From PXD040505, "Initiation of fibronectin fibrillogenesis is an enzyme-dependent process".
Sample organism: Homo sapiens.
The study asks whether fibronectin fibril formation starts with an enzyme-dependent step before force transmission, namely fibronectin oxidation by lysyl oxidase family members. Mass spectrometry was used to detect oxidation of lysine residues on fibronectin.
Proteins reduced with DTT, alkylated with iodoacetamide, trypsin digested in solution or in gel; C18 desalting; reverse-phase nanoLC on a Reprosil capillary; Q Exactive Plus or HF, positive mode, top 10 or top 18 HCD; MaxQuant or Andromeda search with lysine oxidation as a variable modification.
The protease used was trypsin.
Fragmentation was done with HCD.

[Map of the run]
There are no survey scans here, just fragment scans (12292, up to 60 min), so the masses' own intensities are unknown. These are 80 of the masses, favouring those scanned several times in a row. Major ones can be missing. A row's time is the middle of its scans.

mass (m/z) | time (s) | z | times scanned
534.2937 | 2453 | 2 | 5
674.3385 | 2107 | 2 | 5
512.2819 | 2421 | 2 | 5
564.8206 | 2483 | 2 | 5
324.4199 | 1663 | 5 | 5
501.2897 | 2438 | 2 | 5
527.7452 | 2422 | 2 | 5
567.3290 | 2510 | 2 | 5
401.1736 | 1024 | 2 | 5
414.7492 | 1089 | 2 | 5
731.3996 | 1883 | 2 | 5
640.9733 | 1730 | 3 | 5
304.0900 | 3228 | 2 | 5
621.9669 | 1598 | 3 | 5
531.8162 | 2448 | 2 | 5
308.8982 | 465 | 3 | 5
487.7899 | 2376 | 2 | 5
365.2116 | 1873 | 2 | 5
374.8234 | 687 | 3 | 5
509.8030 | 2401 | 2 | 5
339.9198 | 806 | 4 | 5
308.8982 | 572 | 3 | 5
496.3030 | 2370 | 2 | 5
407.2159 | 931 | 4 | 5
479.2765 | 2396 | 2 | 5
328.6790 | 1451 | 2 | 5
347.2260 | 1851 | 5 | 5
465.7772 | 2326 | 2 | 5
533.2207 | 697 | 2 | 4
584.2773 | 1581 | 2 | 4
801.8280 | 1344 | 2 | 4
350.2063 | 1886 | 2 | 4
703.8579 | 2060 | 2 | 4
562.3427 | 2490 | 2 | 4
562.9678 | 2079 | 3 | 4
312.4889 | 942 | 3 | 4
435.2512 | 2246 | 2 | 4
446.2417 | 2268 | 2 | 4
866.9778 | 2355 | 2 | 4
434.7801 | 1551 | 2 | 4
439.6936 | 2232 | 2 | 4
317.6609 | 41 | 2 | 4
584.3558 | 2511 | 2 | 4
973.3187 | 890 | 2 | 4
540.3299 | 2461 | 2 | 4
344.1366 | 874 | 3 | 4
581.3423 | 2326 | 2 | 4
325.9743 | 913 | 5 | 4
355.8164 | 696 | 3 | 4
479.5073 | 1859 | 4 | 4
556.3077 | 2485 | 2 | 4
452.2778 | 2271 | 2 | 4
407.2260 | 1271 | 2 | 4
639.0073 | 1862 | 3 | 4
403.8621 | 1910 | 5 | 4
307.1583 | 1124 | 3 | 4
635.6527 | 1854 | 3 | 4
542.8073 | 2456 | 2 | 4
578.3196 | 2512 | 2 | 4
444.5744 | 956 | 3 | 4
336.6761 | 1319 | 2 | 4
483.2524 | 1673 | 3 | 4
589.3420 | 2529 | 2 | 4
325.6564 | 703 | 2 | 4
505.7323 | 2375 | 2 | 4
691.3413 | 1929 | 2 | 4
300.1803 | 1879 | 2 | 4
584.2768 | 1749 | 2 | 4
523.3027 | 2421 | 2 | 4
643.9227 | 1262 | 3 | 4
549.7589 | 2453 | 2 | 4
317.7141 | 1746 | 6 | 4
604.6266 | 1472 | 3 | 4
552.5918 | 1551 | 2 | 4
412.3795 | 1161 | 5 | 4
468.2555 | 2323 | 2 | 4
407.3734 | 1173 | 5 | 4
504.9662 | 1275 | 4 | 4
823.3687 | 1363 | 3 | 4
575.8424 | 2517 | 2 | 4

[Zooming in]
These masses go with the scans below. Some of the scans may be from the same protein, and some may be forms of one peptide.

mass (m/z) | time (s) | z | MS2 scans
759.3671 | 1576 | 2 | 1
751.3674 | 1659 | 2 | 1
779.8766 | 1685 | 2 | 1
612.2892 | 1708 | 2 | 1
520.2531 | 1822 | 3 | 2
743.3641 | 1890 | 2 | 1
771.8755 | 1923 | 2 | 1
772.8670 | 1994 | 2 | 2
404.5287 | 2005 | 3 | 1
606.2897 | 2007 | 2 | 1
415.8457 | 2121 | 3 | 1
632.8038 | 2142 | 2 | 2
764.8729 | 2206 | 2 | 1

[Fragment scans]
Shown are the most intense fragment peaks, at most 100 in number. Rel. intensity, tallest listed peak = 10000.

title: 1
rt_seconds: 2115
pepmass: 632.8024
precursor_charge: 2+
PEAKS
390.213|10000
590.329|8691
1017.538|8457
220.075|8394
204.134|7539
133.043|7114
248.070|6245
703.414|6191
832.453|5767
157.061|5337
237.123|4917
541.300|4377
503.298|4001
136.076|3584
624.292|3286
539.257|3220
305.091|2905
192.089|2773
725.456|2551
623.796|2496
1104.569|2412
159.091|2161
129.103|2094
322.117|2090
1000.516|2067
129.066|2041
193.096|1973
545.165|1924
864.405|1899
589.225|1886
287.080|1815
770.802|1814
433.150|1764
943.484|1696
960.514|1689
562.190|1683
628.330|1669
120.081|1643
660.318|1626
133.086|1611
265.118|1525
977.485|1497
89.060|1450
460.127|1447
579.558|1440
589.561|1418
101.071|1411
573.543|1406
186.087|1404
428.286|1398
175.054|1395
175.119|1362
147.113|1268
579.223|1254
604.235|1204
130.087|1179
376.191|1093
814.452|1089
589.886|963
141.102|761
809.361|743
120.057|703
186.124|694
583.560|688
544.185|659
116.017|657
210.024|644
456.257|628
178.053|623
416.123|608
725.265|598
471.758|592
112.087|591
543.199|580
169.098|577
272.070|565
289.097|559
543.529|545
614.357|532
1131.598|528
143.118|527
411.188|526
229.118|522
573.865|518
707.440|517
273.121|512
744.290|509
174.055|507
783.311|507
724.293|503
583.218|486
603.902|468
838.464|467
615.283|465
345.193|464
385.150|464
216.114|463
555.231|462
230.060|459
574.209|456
Marked peaks: none made
ID: unidentified

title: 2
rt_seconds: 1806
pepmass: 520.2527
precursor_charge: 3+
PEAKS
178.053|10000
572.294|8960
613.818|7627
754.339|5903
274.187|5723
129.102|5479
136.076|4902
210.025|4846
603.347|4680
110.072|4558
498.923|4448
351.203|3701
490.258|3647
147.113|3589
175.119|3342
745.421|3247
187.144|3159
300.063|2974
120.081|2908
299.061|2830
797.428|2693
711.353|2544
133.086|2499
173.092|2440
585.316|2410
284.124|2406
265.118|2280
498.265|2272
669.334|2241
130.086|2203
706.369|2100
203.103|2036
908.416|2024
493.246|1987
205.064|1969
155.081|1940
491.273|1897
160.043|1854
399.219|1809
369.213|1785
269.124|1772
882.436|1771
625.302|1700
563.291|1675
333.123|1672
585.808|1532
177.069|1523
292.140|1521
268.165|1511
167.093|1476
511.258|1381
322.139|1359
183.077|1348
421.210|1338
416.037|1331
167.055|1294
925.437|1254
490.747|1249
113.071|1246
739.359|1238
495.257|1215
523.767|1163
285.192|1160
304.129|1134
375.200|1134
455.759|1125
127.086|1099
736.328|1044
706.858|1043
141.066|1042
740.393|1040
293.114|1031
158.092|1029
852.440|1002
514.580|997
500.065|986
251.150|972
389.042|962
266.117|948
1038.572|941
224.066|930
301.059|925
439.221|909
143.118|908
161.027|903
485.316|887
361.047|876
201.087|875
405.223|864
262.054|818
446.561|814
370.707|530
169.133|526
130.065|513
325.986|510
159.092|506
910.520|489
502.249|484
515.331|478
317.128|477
Marked peaks:
  175.12 y1
  274.19 y2
  490.26 y4
  603.35 y5
  797.43 y6
  399.22 y6(2+)
  910.52 y7
  455.76 y7(2+)
  491.27 y8(2+)
  1038.57 y9
  585.32 y10(2+)
  613.82 y11(2+)
  205.06 b2
  333.12 b3
  158.09 y1-NH3
  669.33 y12-NH3(2+)
  141.07 b2-CH4SO
  269.12 b3-CH4SO
  177.07 a2
  498.92 precursor-CH4SO(3+)
  514.58 precursor-NH3(3+)
  317.13 internal QGM
  110.07 imm H
ID: M[+15.9949]GQGMGAIH[+57.0215]LSEVR (more likely than not, 75%); alternatively another sequence or form (less likely, 25%)

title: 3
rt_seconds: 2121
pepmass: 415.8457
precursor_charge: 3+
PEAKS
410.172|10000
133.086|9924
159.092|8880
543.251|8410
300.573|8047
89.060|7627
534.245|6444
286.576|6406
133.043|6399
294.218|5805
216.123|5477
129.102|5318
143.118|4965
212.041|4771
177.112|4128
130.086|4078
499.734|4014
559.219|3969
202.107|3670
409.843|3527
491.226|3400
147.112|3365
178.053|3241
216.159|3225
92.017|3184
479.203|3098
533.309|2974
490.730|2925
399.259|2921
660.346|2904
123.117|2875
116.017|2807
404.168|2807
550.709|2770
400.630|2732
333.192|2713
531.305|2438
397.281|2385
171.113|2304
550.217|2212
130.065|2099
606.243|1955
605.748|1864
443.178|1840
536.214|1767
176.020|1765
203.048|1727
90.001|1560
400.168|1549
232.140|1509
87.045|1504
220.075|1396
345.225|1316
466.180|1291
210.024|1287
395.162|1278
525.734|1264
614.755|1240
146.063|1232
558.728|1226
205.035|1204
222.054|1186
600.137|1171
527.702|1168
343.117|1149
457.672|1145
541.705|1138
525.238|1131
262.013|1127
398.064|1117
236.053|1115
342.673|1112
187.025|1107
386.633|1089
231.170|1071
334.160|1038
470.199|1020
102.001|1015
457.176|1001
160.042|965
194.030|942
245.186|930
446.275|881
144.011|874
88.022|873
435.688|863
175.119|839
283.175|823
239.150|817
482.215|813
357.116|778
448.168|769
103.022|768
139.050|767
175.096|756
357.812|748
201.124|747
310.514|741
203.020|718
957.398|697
Marked peaks:
  147.11 y1
  333.19 y2
  446.28 y3
  533.31 y4
  499.73 y8(2+)
  543.25 y9(2+)
  600.14 b5
  129.10 y1-H2O
  130.09 y1-NH3
  490.73 y8-H2O(2+)
  491.23 y8-NH3(2+)
  534.25 y9-H2O(2+)
  133.04 a1
  220.08 a2
  409.84 precursor-H2O(3+)
  410.17 precursor-NH3(3+)
  159.09 imm W
ID: C[+57.0215]SGQELSLWK plus a calcium ion in place of two protons (+37.947 Da), site not determined (highly likely, 90%)

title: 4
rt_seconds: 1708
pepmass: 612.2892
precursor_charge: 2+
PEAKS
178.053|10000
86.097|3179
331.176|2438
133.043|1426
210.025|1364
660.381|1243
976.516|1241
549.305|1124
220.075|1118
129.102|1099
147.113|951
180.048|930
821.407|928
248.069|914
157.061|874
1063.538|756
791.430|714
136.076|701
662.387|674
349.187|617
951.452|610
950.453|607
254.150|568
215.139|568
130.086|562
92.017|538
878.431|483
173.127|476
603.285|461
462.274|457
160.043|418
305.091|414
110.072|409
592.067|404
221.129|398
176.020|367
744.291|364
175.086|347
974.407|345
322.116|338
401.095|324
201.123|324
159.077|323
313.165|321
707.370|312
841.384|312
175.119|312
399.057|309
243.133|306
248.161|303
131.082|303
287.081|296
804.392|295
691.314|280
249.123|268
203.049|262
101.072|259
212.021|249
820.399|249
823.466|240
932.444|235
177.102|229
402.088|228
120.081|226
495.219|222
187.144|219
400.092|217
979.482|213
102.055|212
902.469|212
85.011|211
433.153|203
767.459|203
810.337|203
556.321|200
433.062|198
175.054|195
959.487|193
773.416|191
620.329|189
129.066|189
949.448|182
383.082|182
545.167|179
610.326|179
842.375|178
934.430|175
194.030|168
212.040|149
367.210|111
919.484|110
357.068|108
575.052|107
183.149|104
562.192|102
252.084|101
Marked peaks:
  147.11 y1
  349.19 y2
  462.27 y3
  549.31 y4
  662.39 y5
  791.43 y6
  919.48 y7
  976.52 y8
  1063.54 y9
  248.07 b2
  305.09 b3
  433.15 b4
  562.19 b5
  129.10 y1-H2O
  130.09 y1-NH3
  331.18 y2-H2O
  773.42 y6-H2O
  902.47 y7-NH3
  959.49 y8-NH3
  287.08 b3-H2O
  545.17 b5-NH3
  744.29 b7-H2O
  133.04 a1
  220.08 a2
  603.29 precursor-H2O(2+)
  86.10 imm L/I
  101.07 imm Q
  102.06 imm E
ID: C[+57.0215]SGQELSLW[+15.9949]K (highly likely, 90%)

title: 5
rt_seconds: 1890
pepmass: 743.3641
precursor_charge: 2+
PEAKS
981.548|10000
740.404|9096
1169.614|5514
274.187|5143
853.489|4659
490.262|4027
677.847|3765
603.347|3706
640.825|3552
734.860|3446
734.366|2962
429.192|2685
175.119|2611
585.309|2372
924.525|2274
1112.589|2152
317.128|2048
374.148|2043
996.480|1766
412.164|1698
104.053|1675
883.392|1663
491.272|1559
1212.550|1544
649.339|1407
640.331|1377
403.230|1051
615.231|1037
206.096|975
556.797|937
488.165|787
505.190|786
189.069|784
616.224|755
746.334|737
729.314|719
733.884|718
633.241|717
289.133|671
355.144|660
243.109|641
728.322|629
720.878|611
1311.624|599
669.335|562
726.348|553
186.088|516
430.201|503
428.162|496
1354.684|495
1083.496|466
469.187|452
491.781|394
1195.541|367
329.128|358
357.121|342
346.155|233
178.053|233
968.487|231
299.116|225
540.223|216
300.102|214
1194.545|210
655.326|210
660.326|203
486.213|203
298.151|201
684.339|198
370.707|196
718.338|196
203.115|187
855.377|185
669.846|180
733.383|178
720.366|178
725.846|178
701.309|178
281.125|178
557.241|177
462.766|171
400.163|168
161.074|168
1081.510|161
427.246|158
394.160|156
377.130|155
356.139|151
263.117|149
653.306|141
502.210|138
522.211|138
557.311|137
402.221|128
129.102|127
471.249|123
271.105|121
Marked peaks:
  175.12 y1
  274.19 y2
  403.23 y3
  490.26 y4
  603.35 y5
  740.40 y6
  853.49 y7
  427.25 y7(2+)
  924.53 y8
  462.77 y8(2+)
  981.55 y9
  491.27 y9(2+)
  1112.59 y10
  556.80 y10(2+)
  1169.61 y11
  585.31 y11(2+)
  649.34 y12(2+)
  1354.68 y13
  677.85 y13(2+)
  189.07 b2
  317.13 b3
  374.15 b4
  505.19 b5
  746.33 b8
  883.39 b9
  996.48 b10
  1212.55 b12
  1311.62 b13
  640.33 y12-H2O(2+)
  640.83 y12-NH3(2+)
  669.34 y13-NH3(2+)
  299.12 b3-H2O
  300.10 b3-NH3
  356.14 b4-H2O
  357.12 b4-NH3
  488.17 b5-NH3
  616.22 b7-NH3
  728.32 b8-H2O
  1194.55 b12-H2O
  161.07 a2
  289.13 a3
  346.16 a4
  718.34 a8
  968.49 a10
  734.37 precursor-H2O(2+)
  734.86 precursor-NH3(2+)
  186.09 internal GQ
  243.11 internal GQG
  104.05 imm M
ID: MGQGMGAIHLSEVR (almost certain, 99%)

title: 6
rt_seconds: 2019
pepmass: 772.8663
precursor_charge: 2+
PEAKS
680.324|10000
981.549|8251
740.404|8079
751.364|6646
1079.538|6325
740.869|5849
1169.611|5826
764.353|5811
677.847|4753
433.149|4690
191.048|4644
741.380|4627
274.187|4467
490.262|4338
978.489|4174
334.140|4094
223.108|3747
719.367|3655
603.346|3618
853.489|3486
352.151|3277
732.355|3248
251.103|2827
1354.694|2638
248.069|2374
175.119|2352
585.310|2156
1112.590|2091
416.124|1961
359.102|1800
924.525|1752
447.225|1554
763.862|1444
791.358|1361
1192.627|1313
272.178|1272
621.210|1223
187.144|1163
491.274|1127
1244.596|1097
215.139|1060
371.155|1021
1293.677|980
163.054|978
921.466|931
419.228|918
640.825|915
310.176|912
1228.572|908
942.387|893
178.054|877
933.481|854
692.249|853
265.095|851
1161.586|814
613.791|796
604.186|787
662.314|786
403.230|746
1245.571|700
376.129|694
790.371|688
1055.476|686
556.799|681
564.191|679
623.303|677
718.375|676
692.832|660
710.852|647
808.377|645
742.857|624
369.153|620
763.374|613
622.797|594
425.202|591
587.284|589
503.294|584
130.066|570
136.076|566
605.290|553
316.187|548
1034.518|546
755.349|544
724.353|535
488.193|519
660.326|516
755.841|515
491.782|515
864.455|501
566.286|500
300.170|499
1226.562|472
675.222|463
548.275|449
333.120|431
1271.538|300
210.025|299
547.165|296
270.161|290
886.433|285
Relative to scan 5, this peptide measures about 59.00 Da heavier. Recurring here: scan 5's y9, y9(2+), y10, y10(2+), y11, y11(2+), y13 and y13(2+). Shifted by that mass: that scan's b2 to 248.07, b3 to 376.13, b4 to 433.15, b5 to 564.19, b9 to 942.39.
Marked peaks:
  175.12 y1
  274.19 y2
  403.23 y3
  490.26 y4
  603.35 y5
  740.40 y6
  853.49 y7
  924.53 y8
  981.55 y9
  491.27 y9(2+)
  1112.59 y10
  556.80 y10(2+)
  1169.61 y11
  585.31 y11(2+)
  1354.69 y13
  677.85 y13(2+)
  191.05 b1
  248.07 b2
  376.13 b3
  433.15 b4
  564.19 b5
  621.21 b6
  692.25 b7
  942.39 b9
  1055.48 b10
  1271.54 b12
  640.83 y12-NH3(2+)
  359.10 b3-NH3
  369.15 b4-CH4SO
  416.12 b4-NH3
  547.17 b5-NH3
  604.19 b6-NH3
  675.22 b7-NH3
  163.05 a1
  740.87 precursor-CH4SO(2+)
  763.86 precursor-H2O(2+)
  764.35 precursor-NH3(2+)
ID: [+43.0058]-M[+15.9949]GQGMGAIHLSEVR (highly likely, 90%)

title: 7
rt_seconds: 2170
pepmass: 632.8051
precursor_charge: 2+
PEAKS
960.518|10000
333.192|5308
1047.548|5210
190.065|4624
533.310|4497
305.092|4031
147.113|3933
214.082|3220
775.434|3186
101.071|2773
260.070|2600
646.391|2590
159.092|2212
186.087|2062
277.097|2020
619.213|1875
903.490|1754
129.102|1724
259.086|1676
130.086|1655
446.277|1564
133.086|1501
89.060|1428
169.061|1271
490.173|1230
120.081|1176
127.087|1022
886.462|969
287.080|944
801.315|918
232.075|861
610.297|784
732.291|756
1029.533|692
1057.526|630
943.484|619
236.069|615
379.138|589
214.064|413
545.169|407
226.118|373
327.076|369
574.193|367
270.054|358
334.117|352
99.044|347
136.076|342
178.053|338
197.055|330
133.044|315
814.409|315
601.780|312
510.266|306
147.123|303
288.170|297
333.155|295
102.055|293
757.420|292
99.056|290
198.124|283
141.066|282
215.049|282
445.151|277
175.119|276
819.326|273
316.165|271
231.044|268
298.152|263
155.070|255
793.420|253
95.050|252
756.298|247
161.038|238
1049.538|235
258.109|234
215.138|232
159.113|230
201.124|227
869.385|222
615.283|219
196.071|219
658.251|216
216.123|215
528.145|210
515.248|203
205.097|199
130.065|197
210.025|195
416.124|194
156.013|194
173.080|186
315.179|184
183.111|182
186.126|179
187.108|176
Against scan 3, the neutral mass is about 19.08 Da heavier. Shared peaks include scan 3's y1, y2, y3 and y4. Shifted by that mass: scan 3's b5 to 619.21.
Marked peaks:
  147.11 y1
  333.19 y2
  446.28 y3
  533.31 y4
  646.39 y5
  775.43 y6
  903.49 y7
  960.52 y8
  1047.55 y9
  305.09 b2
  490.17 b4
  619.21 b5
  732.29 b6
  819.33 b7
  129.10 y1-H2O
  130.09 y1-NH3
  315.18 y2-H2O
  316.17 y2-NH3
  757.42 y6-H2O
  886.46 y7-NH3
  943.48 y8-NH3
  1029.53 y9-H2O
  287.08 b2-H2O
  801.32 b7-H2O
  190.07 a1
  277.10 a2
  334.12 a3
  183.11 internal LS-H2O
  186.09 internal GQ
  201.12 internal LS
  258.11 internal QE
  101.07 imm Q
  102.06 imm E
  133.04 imm C(cam)
  159.09 imm W
ID: [+57.0215]-C[+57.0215]SGQELSLWK (more likely than not, 75%); alternatively another sequence or form (less likely, 25%)

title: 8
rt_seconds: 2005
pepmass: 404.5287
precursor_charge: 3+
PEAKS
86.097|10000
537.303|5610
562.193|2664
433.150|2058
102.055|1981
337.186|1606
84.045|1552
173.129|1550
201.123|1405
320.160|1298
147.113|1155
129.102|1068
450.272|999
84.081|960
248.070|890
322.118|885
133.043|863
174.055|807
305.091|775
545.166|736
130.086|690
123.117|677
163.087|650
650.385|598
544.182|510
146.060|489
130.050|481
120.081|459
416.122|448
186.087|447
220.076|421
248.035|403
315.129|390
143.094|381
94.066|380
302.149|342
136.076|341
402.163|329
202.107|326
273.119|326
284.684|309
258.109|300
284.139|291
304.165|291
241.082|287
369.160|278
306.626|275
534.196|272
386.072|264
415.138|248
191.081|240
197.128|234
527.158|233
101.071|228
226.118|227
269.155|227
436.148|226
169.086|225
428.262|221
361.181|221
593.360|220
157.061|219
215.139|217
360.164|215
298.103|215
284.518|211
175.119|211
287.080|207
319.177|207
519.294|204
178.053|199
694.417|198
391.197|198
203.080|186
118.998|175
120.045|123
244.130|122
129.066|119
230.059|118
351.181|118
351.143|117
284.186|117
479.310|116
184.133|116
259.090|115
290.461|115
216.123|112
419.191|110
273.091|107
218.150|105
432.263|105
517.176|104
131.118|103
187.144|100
Against scan 4, this peptide measures about 12.00 Da lighter. Recurring here: that scan's b2, b3, b4, b5 and y1. Moved by the same mass: that scan's y2 to 337.19, y3 to 450.27, y4 to 537.30, y5 to 650.39.
Marked peaks:
  147.11 y1
  337.19 y2
  450.27 y3
  537.30 y4
  269.16 y4(2+)
  650.39 y5
  248.07 b2
  305.09 b3
  433.15 b4
  562.19 b5
  129.10 y1-H2O
  130.09 y1-NH3
  319.18 y2-H2O
  320.16 y2-NH3
  432.26 y3-H2O
  519.29 y4-H2O
  230.06 b2-H2O
  287.08 b3-H2O
  415.14 b4-H2O
  416.12 b4-NH3
  544.18 b5-H2O
  545.17 b5-NH3
  133.04 a1
  220.08 a2
  534.20 a5
  173.13 internal LS-CO
  186.09 internal GQ
  201.12 internal LS
  258.11 internal QE
  273.12 internal SGQ
  304.17 internal LW[+3.9949]
  315.13 internal GQE
  391.20 internal SLW[+3.9949]
  402.16 internal SGQE
  84.05 imm E-H2O
  84.08 imm K-NH3
  86.10 imm L/I
  101.07 imm Q
  102.06 imm E
ID: C[+57.0215]SGQELSLW[+3.9949]K (highly likely, 90%)

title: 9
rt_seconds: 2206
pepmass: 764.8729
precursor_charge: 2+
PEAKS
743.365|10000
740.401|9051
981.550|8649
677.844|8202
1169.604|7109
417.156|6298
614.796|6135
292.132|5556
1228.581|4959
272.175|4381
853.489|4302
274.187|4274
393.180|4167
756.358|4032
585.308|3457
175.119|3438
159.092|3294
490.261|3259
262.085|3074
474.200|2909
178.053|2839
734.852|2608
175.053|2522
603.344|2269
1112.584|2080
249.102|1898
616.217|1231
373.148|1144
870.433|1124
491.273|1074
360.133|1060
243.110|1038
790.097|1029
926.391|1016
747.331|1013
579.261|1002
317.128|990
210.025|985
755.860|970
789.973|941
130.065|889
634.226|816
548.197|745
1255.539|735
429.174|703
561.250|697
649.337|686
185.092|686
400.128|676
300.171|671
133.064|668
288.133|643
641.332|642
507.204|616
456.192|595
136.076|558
Against scan 6, the neutral mass is about 15.99 Da lighter. Shared peaks include scan 6's y6, y7, y9, y9(2+), y10, y11, y11(2+) and y13(2+). Shifted by that mass: scan 6's b3 to 360.13, b4 to 417.16, b5 to 548.20, b9 to 926.39, b12 to 1255.54.
Marked peaks:
  175.12 y1
  274.19 y2
  490.26 y4
  603.34 y5
  740.40 y6
  853.49 y7
  981.55 y9
  491.27 y9(2+)
  1112.58 y10
  1169.60 y11
  585.31 y11(2+)
  649.34 y12(2+)
  677.84 y13(2+)
  175.05 b1
  360.13 b3
  417.16 b4
  548.20 b5
  926.39 b9
  1255.54 b12
  400.13 b4-NH3
  755.86 precursor-H2O(2+)
  756.36 precursor-NH3(2+)
  243.11 internal GQG
  317.13 internal QGM
ID: [+43.0058]-MGQGMGAIHLSEVR (highly likely, 90%)

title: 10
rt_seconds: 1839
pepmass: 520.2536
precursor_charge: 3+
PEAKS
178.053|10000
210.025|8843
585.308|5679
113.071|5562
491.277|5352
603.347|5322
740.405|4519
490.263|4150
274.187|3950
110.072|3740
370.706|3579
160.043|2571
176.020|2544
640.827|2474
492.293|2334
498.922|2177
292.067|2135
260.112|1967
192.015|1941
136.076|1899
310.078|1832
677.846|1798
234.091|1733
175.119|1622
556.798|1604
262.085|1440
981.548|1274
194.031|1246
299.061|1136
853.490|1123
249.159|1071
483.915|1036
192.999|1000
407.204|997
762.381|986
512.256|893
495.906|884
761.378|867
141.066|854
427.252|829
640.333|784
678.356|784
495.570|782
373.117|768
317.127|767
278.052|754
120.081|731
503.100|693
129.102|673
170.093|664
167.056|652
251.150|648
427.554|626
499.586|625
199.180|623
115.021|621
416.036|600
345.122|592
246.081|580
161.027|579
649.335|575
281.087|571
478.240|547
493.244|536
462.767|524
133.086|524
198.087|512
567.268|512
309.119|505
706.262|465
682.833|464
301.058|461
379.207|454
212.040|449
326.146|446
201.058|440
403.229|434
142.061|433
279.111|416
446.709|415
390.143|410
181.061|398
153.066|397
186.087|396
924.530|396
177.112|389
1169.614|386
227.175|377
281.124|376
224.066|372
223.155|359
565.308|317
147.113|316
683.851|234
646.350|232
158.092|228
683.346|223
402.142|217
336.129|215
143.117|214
Relative to scan 6, this peptide measures about 14.02 Da heavier. The peaks in common include that scan's y7, y8, y9, y9(2+), y10(2+), y11, y11(2+) and y13(2+). Moved by the same mass: that scan's b2 to 262.09, b3 to 390.14, b7 to 706.26.
Marked peaks:
  175.12 y1
  274.19 y2
  403.23 y3
  490.26 y4
  603.35 y5
  740.41 y6
  370.71 y6(2+)
  853.49 y7
  427.25 y7(2+)
  924.53 y8
  462.77 y8(2+)
  981.55 y9
  491.28 y9(2+)
  556.80 y10(2+)
  1169.61 y11
  585.31 y11(2+)
  649.34 y12(2+)
  677.85 y13(2+)
  262.09 b2
  390.14 b3
  706.26 b7
  158.09 y1-NH3
  640.33 y12-H2O(2+)
  640.83 y12-NH3(2+)
  198.09 b2-CH4SO
  326.15 b3-CH4SO
  373.12 b3-NH3
  234.09 a2
  498.92 precursor-CH4SO(3+)
  186.09 internal GQ
  223.16 internal IH-CO
  251.15 internal IH
  317.13 internal QGM
  379.21 internal GAIH
  110.07 imm H
ID: [+57.0215]-M[+15.9949]GQGMGAIHLSEVR (highly likely, 90%)

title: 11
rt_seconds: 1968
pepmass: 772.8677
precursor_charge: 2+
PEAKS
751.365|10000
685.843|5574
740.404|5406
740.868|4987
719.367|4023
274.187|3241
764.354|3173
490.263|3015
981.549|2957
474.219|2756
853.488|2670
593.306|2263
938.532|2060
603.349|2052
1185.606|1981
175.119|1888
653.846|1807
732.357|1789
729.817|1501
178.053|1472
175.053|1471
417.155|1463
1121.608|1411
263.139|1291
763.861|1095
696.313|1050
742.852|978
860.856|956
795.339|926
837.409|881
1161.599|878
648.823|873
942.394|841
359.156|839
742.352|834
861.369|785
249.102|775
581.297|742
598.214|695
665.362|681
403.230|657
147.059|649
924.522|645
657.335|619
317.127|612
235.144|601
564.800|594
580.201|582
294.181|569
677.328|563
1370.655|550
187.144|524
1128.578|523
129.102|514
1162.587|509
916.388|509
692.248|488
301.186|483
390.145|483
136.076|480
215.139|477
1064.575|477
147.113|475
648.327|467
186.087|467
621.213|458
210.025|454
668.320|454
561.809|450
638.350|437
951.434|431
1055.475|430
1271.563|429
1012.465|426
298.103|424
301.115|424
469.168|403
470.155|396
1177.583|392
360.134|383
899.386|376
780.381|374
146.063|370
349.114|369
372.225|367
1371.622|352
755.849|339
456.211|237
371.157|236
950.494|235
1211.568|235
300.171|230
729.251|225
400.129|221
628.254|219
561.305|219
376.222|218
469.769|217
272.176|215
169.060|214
The same precursor as scan 6. A modification may sit on another residue here, which would move the fragments between the two sites. Shared peaks include scan 6's y2, y3, y4, y5, y6, y7, y8 and y9.
Marked peaks:
  175.12 y1
  274.19 y2
  403.23 y3
  490.26 y4
  603.35 y5
  740.40 y6
  853.49 y7
  924.52 y8
  981.55 y9
  1128.58 y10
  564.80 y10(2+)
  1185.61 y11
  593.31 y11(2+)
  657.34 y12(2+)
  685.84 y13(2+)
  175.05 b1
  360.13 b3
  417.16 b4
  621.21 b6
  692.25 b7
  942.39 b9
  1055.48 b10
  1121.61 y11-CH4SO
  561.31 y11-CH4SO(2+)
  648.33 y12-H2O(2+)
  648.82 y12-NH3(2+)
  653.85 y13-CH4SO(2+)
  677.33 y13-NH3(2+)
  400.13 b4-NH3
  628.25 b7-CH4SO
  147.06 a1
  740.87 precursor-CH4SO(2+)
  763.86 precursor-H2O(2+)
  764.35 precursor-NH3(2+)
  186.09 internal GQ
  390.15 internal GQGM[+15.9949]
ID: [+43.0058]-MGQGM[+15.9949]GAIHLSEVR (highly likely, 90%)

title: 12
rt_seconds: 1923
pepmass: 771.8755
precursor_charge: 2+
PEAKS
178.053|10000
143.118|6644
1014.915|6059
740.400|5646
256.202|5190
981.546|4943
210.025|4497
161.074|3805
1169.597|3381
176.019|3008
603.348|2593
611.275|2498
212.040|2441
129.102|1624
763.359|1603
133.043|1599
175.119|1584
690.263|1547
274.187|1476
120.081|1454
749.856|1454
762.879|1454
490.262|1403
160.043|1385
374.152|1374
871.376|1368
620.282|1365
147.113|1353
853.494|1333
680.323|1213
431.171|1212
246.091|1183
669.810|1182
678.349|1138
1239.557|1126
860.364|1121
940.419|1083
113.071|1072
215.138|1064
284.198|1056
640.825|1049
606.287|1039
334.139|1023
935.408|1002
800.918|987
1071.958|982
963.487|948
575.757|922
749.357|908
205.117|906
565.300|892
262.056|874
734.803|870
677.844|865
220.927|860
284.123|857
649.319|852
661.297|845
Relative to scan 5, this peptide measures about 57.02 Da heavier. The peaks in common include scan 5's y2, y4, y5, y6, y7, y9, y11 and y13(2+). Moved by the same mass: that scan's b2 to 246.09, b3 to 374.15, b4 to 431.17, b9 to 940.42.
Marked peaks:
  175.12 y1
  274.19 y2
  490.26 y4
  603.35 y5
  740.40 y6
  853.49 y7
  981.55 y9
  1169.60 y11
  677.84 y13(2+)
  246.09 b2
  374.15 b3
  431.17 b4
  690.26 b7
  940.42 b9
  640.83 y12-NH3(2+)
  161.07 a1
  762.88 precursor-H2O(2+)
  763.36 precursor-NH3(2+)
  678.35 y13(2+) 13C
ID: [+57.0215]-MGQGMGAIHLSEVR (highly likely, 85%); alternatively another sequence or form (less likely, 15%)

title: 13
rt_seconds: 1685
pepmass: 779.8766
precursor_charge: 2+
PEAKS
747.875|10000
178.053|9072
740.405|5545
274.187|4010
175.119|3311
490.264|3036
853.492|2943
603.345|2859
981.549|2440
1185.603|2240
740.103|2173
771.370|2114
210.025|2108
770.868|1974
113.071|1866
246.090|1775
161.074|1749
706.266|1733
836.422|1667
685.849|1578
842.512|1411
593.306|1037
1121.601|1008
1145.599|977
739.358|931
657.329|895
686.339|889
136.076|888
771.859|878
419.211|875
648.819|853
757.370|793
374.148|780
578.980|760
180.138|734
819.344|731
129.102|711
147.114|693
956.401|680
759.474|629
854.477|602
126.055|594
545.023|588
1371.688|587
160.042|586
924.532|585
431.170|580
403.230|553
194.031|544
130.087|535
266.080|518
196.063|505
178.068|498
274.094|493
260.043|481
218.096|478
Same neutral mass as scan 10, in a different charge state, but 3 min earlier. A modification may sit on another residue here, which would move the fragments between the two sites. The peaks in common include that scan's y2, y3, y4, y5, y6, y7, y8 and y9.
Marked peaks:
  175.12 y1
  274.19 y2
  403.23 y3
  490.26 y4
  603.35 y5
  740.41 y6
  853.49 y7
  924.53 y8
  981.55 y9
  1185.60 y11
  593.31 y11(2+)
  657.33 y12(2+)
  685.85 y13(2+)
  246.09 b2
  374.15 b3
  431.17 b4
  706.27 b7
  819.34 b8
  956.40 b9
  1121.60 y11-CH4SO
  648.82 y12-NH3(2+)
  161.07 a1
  218.10 a2
  747.88 precursor-CH4SO(2+)
  770.87 precursor-H2O(2+)
  771.37 precursor-NH3(2+)
ID: [+57.0215]-MGQGM[+15.9949]GAIHLSEVR (highly likely, 90%)

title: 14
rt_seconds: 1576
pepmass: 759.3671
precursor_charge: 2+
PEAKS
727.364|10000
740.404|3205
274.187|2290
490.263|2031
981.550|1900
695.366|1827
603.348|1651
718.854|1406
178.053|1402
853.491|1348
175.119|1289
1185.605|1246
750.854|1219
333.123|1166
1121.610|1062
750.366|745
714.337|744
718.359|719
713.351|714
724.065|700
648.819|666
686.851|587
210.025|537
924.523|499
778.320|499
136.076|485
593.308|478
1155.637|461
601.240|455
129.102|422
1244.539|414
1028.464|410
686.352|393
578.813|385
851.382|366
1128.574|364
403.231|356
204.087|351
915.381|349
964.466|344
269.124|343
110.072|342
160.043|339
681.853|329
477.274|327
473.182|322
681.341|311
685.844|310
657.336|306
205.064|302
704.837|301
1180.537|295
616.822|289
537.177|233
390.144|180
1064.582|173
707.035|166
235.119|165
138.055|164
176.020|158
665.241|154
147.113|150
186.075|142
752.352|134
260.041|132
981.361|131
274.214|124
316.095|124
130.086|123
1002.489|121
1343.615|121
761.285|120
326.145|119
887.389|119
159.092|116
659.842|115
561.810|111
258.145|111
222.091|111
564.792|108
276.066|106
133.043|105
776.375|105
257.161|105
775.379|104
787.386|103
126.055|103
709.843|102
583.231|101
Compared with scan 13, this peptide measures about 41.02 Da lighter. Recurring here: scan 13's y6, y7, y8, y9, y11, y11(2+), y12(2+) and y13(2+). Moved by the same mass: scan 13's b2 to 205.06, b3 to 333.12, b4 to 390.14, b7 to 665.24, b8 to 778.32.
Marked peaks:
  175.12 y1
  274.19 y2
  403.23 y3
  490.26 y4
  603.35 y5
  740.40 y6
  853.49 y7
  924.52 y8
  981.55 y9
  1128.57 y10
  564.79 y10(2+)
  1185.61 y11
  593.31 y11(2+)
  657.34 y12(2+)
  685.84 y13(2+)
  205.06 b2
  333.12 b3
  390.14 b4
  537.18 b5
  665.24 b7
  778.32 b8
  915.38 b9
  1028.46 b10
  1244.54 b12
  1343.62 b13
  257.16 y2-NH3
  1064.58 y10-CH4SO
  1121.61 y11-CH4SO
  648.82 y12-NH3(2+)
  269.12 b3-CH4SO
  316.10 b3-NH3
  326.15 b4-CH4SO
  473.18 b5-CH4SO
  601.24 b7-CH4SO
  851.38 b9-CH4SO
  964.47 b10-CH4SO
  1180.54 b12-CH4SO
  887.39 a9
  727.36 precursor-CH4SO(2+)
  750.37 precursor-H2O(2+)
  750.85 precursor-NH3(2+)
  110.07 imm H
ID: M[+15.9949]GQGM[+15.9949]GAIHLSEVR (almost certain, 99%)

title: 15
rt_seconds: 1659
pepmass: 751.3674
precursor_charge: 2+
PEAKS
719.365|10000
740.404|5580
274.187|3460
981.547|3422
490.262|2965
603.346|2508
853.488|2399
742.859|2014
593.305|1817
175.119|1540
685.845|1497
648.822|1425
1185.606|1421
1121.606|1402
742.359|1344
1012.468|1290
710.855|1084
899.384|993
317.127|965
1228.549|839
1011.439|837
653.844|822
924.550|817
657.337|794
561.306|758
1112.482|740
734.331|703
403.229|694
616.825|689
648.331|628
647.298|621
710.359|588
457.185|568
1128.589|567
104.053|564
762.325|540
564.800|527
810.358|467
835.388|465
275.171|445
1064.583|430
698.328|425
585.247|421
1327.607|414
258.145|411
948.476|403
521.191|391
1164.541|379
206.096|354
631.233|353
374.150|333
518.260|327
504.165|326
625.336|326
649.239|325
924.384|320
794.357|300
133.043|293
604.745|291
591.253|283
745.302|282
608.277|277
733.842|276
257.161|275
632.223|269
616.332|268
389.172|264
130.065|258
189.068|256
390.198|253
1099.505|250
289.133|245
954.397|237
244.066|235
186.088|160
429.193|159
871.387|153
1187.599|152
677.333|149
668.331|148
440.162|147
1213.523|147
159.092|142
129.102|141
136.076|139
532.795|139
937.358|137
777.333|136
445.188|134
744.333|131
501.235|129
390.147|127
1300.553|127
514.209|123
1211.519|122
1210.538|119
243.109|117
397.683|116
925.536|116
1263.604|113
Relative to scan 14, this peptide measures about 16.00 Da lighter. Recurring here: scan 14's y7, y9, y10, y10(2+), y11, y11(2+), y12(2+) and y13(2+). Moved by the same mass: that scan's b2 to 189.07, b3 to 317.13, b4 to 374.15, b7 to 649.24, b8 to 762.33.
Marked peaks:
  175.12 y1
  274.19 y2
  403.23 y3
  490.26 y4
  603.35 y5
  740.40 y6
  853.49 y7
  981.55 y9
  1128.59 y10
  564.80 y10(2+)
  1185.61 y11
  593.31 y11(2+)
  657.34 y12(2+)
  685.85 y13(2+)
  189.07 b2
  317.13 b3
  374.15 b4
  521.19 b5
  649.24 b7
  762.33 b8
  899.38 b9
  1012.47 b10
  1099.51 b11
  1228.55 b12
  1327.61 b13
  257.16 y2-NH3
  1064.58 y10-CH4SO
  532.80 y10-CH4SO(2+)
  1121.61 y11-CH4SO
  561.31 y11-CH4SO(2+)
  625.34 y12-CH4SO(2+)
  648.33 y12-H2O(2+)
  648.82 y12-NH3(2+)
  653.84 y13-CH4SO(2+)
  677.33 y13-NH3(2+)
  457.19 b5-CH4SO
  504.17 b5-NH3
  514.21 b6-CH4SO
  585.25 b7-CH4SO
  631.23 b7-H2O
  632.22 b7-NH3
  698.33 b8-CH4SO
  745.30 b8-NH3
  835.39 b9-CH4SO
  948.48 b10-CH4SO
  1164.54 b12-CH4SO
  1210.54 b12-H2O
  1211.52 b12-NH3
  289.13 a3
  734.33 a8
  871.39 a9
  719.37 precursor-CH4SO(2+)
  742.36 precursor-H2O(2+)
  742.86 precursor-NH3(2+)
  186.09 internal GQ
  243.11 internal GQG
  104.05 imm M
ID: MGQGM[+15.9949]GAIHLSEVR (almost certain, 99%)

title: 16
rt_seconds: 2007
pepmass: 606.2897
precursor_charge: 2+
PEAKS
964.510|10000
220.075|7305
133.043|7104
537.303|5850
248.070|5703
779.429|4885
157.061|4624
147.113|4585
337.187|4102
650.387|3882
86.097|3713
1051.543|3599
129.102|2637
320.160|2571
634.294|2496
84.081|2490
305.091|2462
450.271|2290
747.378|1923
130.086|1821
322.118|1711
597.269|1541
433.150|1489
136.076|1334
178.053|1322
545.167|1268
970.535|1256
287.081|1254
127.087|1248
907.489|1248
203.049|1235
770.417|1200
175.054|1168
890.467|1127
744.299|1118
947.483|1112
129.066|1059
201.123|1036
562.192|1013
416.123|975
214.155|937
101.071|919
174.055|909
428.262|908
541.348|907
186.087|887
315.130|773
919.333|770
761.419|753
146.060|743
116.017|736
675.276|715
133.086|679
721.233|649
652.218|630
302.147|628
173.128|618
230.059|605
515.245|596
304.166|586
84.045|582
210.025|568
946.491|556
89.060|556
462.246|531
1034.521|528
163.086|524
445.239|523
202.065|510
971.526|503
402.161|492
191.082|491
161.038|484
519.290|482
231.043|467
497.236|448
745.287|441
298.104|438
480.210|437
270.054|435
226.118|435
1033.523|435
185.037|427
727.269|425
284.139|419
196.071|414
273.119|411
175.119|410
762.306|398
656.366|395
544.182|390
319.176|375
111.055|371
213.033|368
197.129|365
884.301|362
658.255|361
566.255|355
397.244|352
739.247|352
Same neutral mass as scan 8, at another charge and at about the same time. The peaks in common include scan 8's b3, b4, b5, y1, y2, y3, y4 and y5.
Marked peaks:
  147.11 y1
  337.19 y2
  450.27 y3
  537.30 y4
  650.39 y5
  779.43 y6
  907.49 y7
  964.51 y8
  1051.54 y9
  248.07 b2
  305.09 b3
  433.15 b4
  562.19 b5
  675.28 b6
  762.31 b7
  129.10 y1-H2O
  130.09 y1-NH3
  319.18 y2-H2O
  320.16 y2-NH3
  519.29 y4-H2O
  761.42 y6-H2O
  890.47 y7-NH3
  445.24 y7-H2O(2+)
  946.49 y8-H2O
  947.48 y8-NH3
  1033.52 y9-H2O
  1034.52 y9-NH3
  230.06 b2-H2O
  287.08 b3-H2O
  416.12 b4-NH3
  544.18 b5-H2O
  545.17 b5-NH3
  658.26 b6-NH3
  744.30 b7-H2O
  745.29 b7-NH3
  133.04 a1
  220.08 a2
  173.13 internal LS-CO
  186.09 internal GQ
  201.12 internal LS
  273.12 internal SGQ
  304.17 internal LW[+3.9949]
  315.13 internal GQE
  402.16 internal SGQE
  84.05 imm E-H2O
  84.08 imm K-NH3
  86.10 imm L/I
  101.07 imm Q
ID: C[+57.0215]SGQELSLW[+3.9949]K (highly likely, 90%)

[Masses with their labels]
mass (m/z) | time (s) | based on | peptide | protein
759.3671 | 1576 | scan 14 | M[+15.9949]GQGM[+15.9949]GAIHLSEVR | LOXL3
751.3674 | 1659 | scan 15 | MGQGM[+15.9949]GAIHLSEVR | LOXL3
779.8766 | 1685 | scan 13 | [+57.0215]-MGQGM[+15.9949]GAIHLSEVR | LOXL3
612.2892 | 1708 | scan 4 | C[+57.0215]SGQELSLW[+15.9949]K | LOXL3
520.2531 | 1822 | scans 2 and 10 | [+57.0215]-M[+15.9949]GQGMGAIHLSEVR | LOXL3
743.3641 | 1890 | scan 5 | MGQGMGAIHLSEVR | LOXL3
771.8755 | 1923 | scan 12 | [+57.0215]-MGQGMGAIHLSEVR | LOXL3
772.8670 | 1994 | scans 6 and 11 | [+43.0058]-M[+15.9949]GQGMGAIHLSEVR | LOXL3
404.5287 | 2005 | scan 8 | C[+57.0215]SGQELSLW[+3.9949]K | LOXL3
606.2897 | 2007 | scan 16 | C[+57.0215]SGQELSLW[+3.9949]K | LOXL3
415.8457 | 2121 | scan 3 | C[+57.0215]SGQELSLWK, carrying a calcium ion in place of two protons (+37.947 Da) at an undetermined site | LOXL3
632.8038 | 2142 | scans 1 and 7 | [+57.0215]-C[+57.0215]SGQELSLWK (uncertain) | LOXL3, if the peptide is right
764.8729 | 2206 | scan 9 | [+43.0058]-MGQGMGAIHLSEVR | LOXL3

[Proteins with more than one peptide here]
- Scans 3, 4, 5, 6, 8, 9, 10, 11, 12, 13, 14, 15 and 16: 2 peptides of Lysyl oxidase homolog 3 (LOXL3, P58215). These scans cover residues 362-385 of its 753 residues. Scans 2 and 7 may belong here too.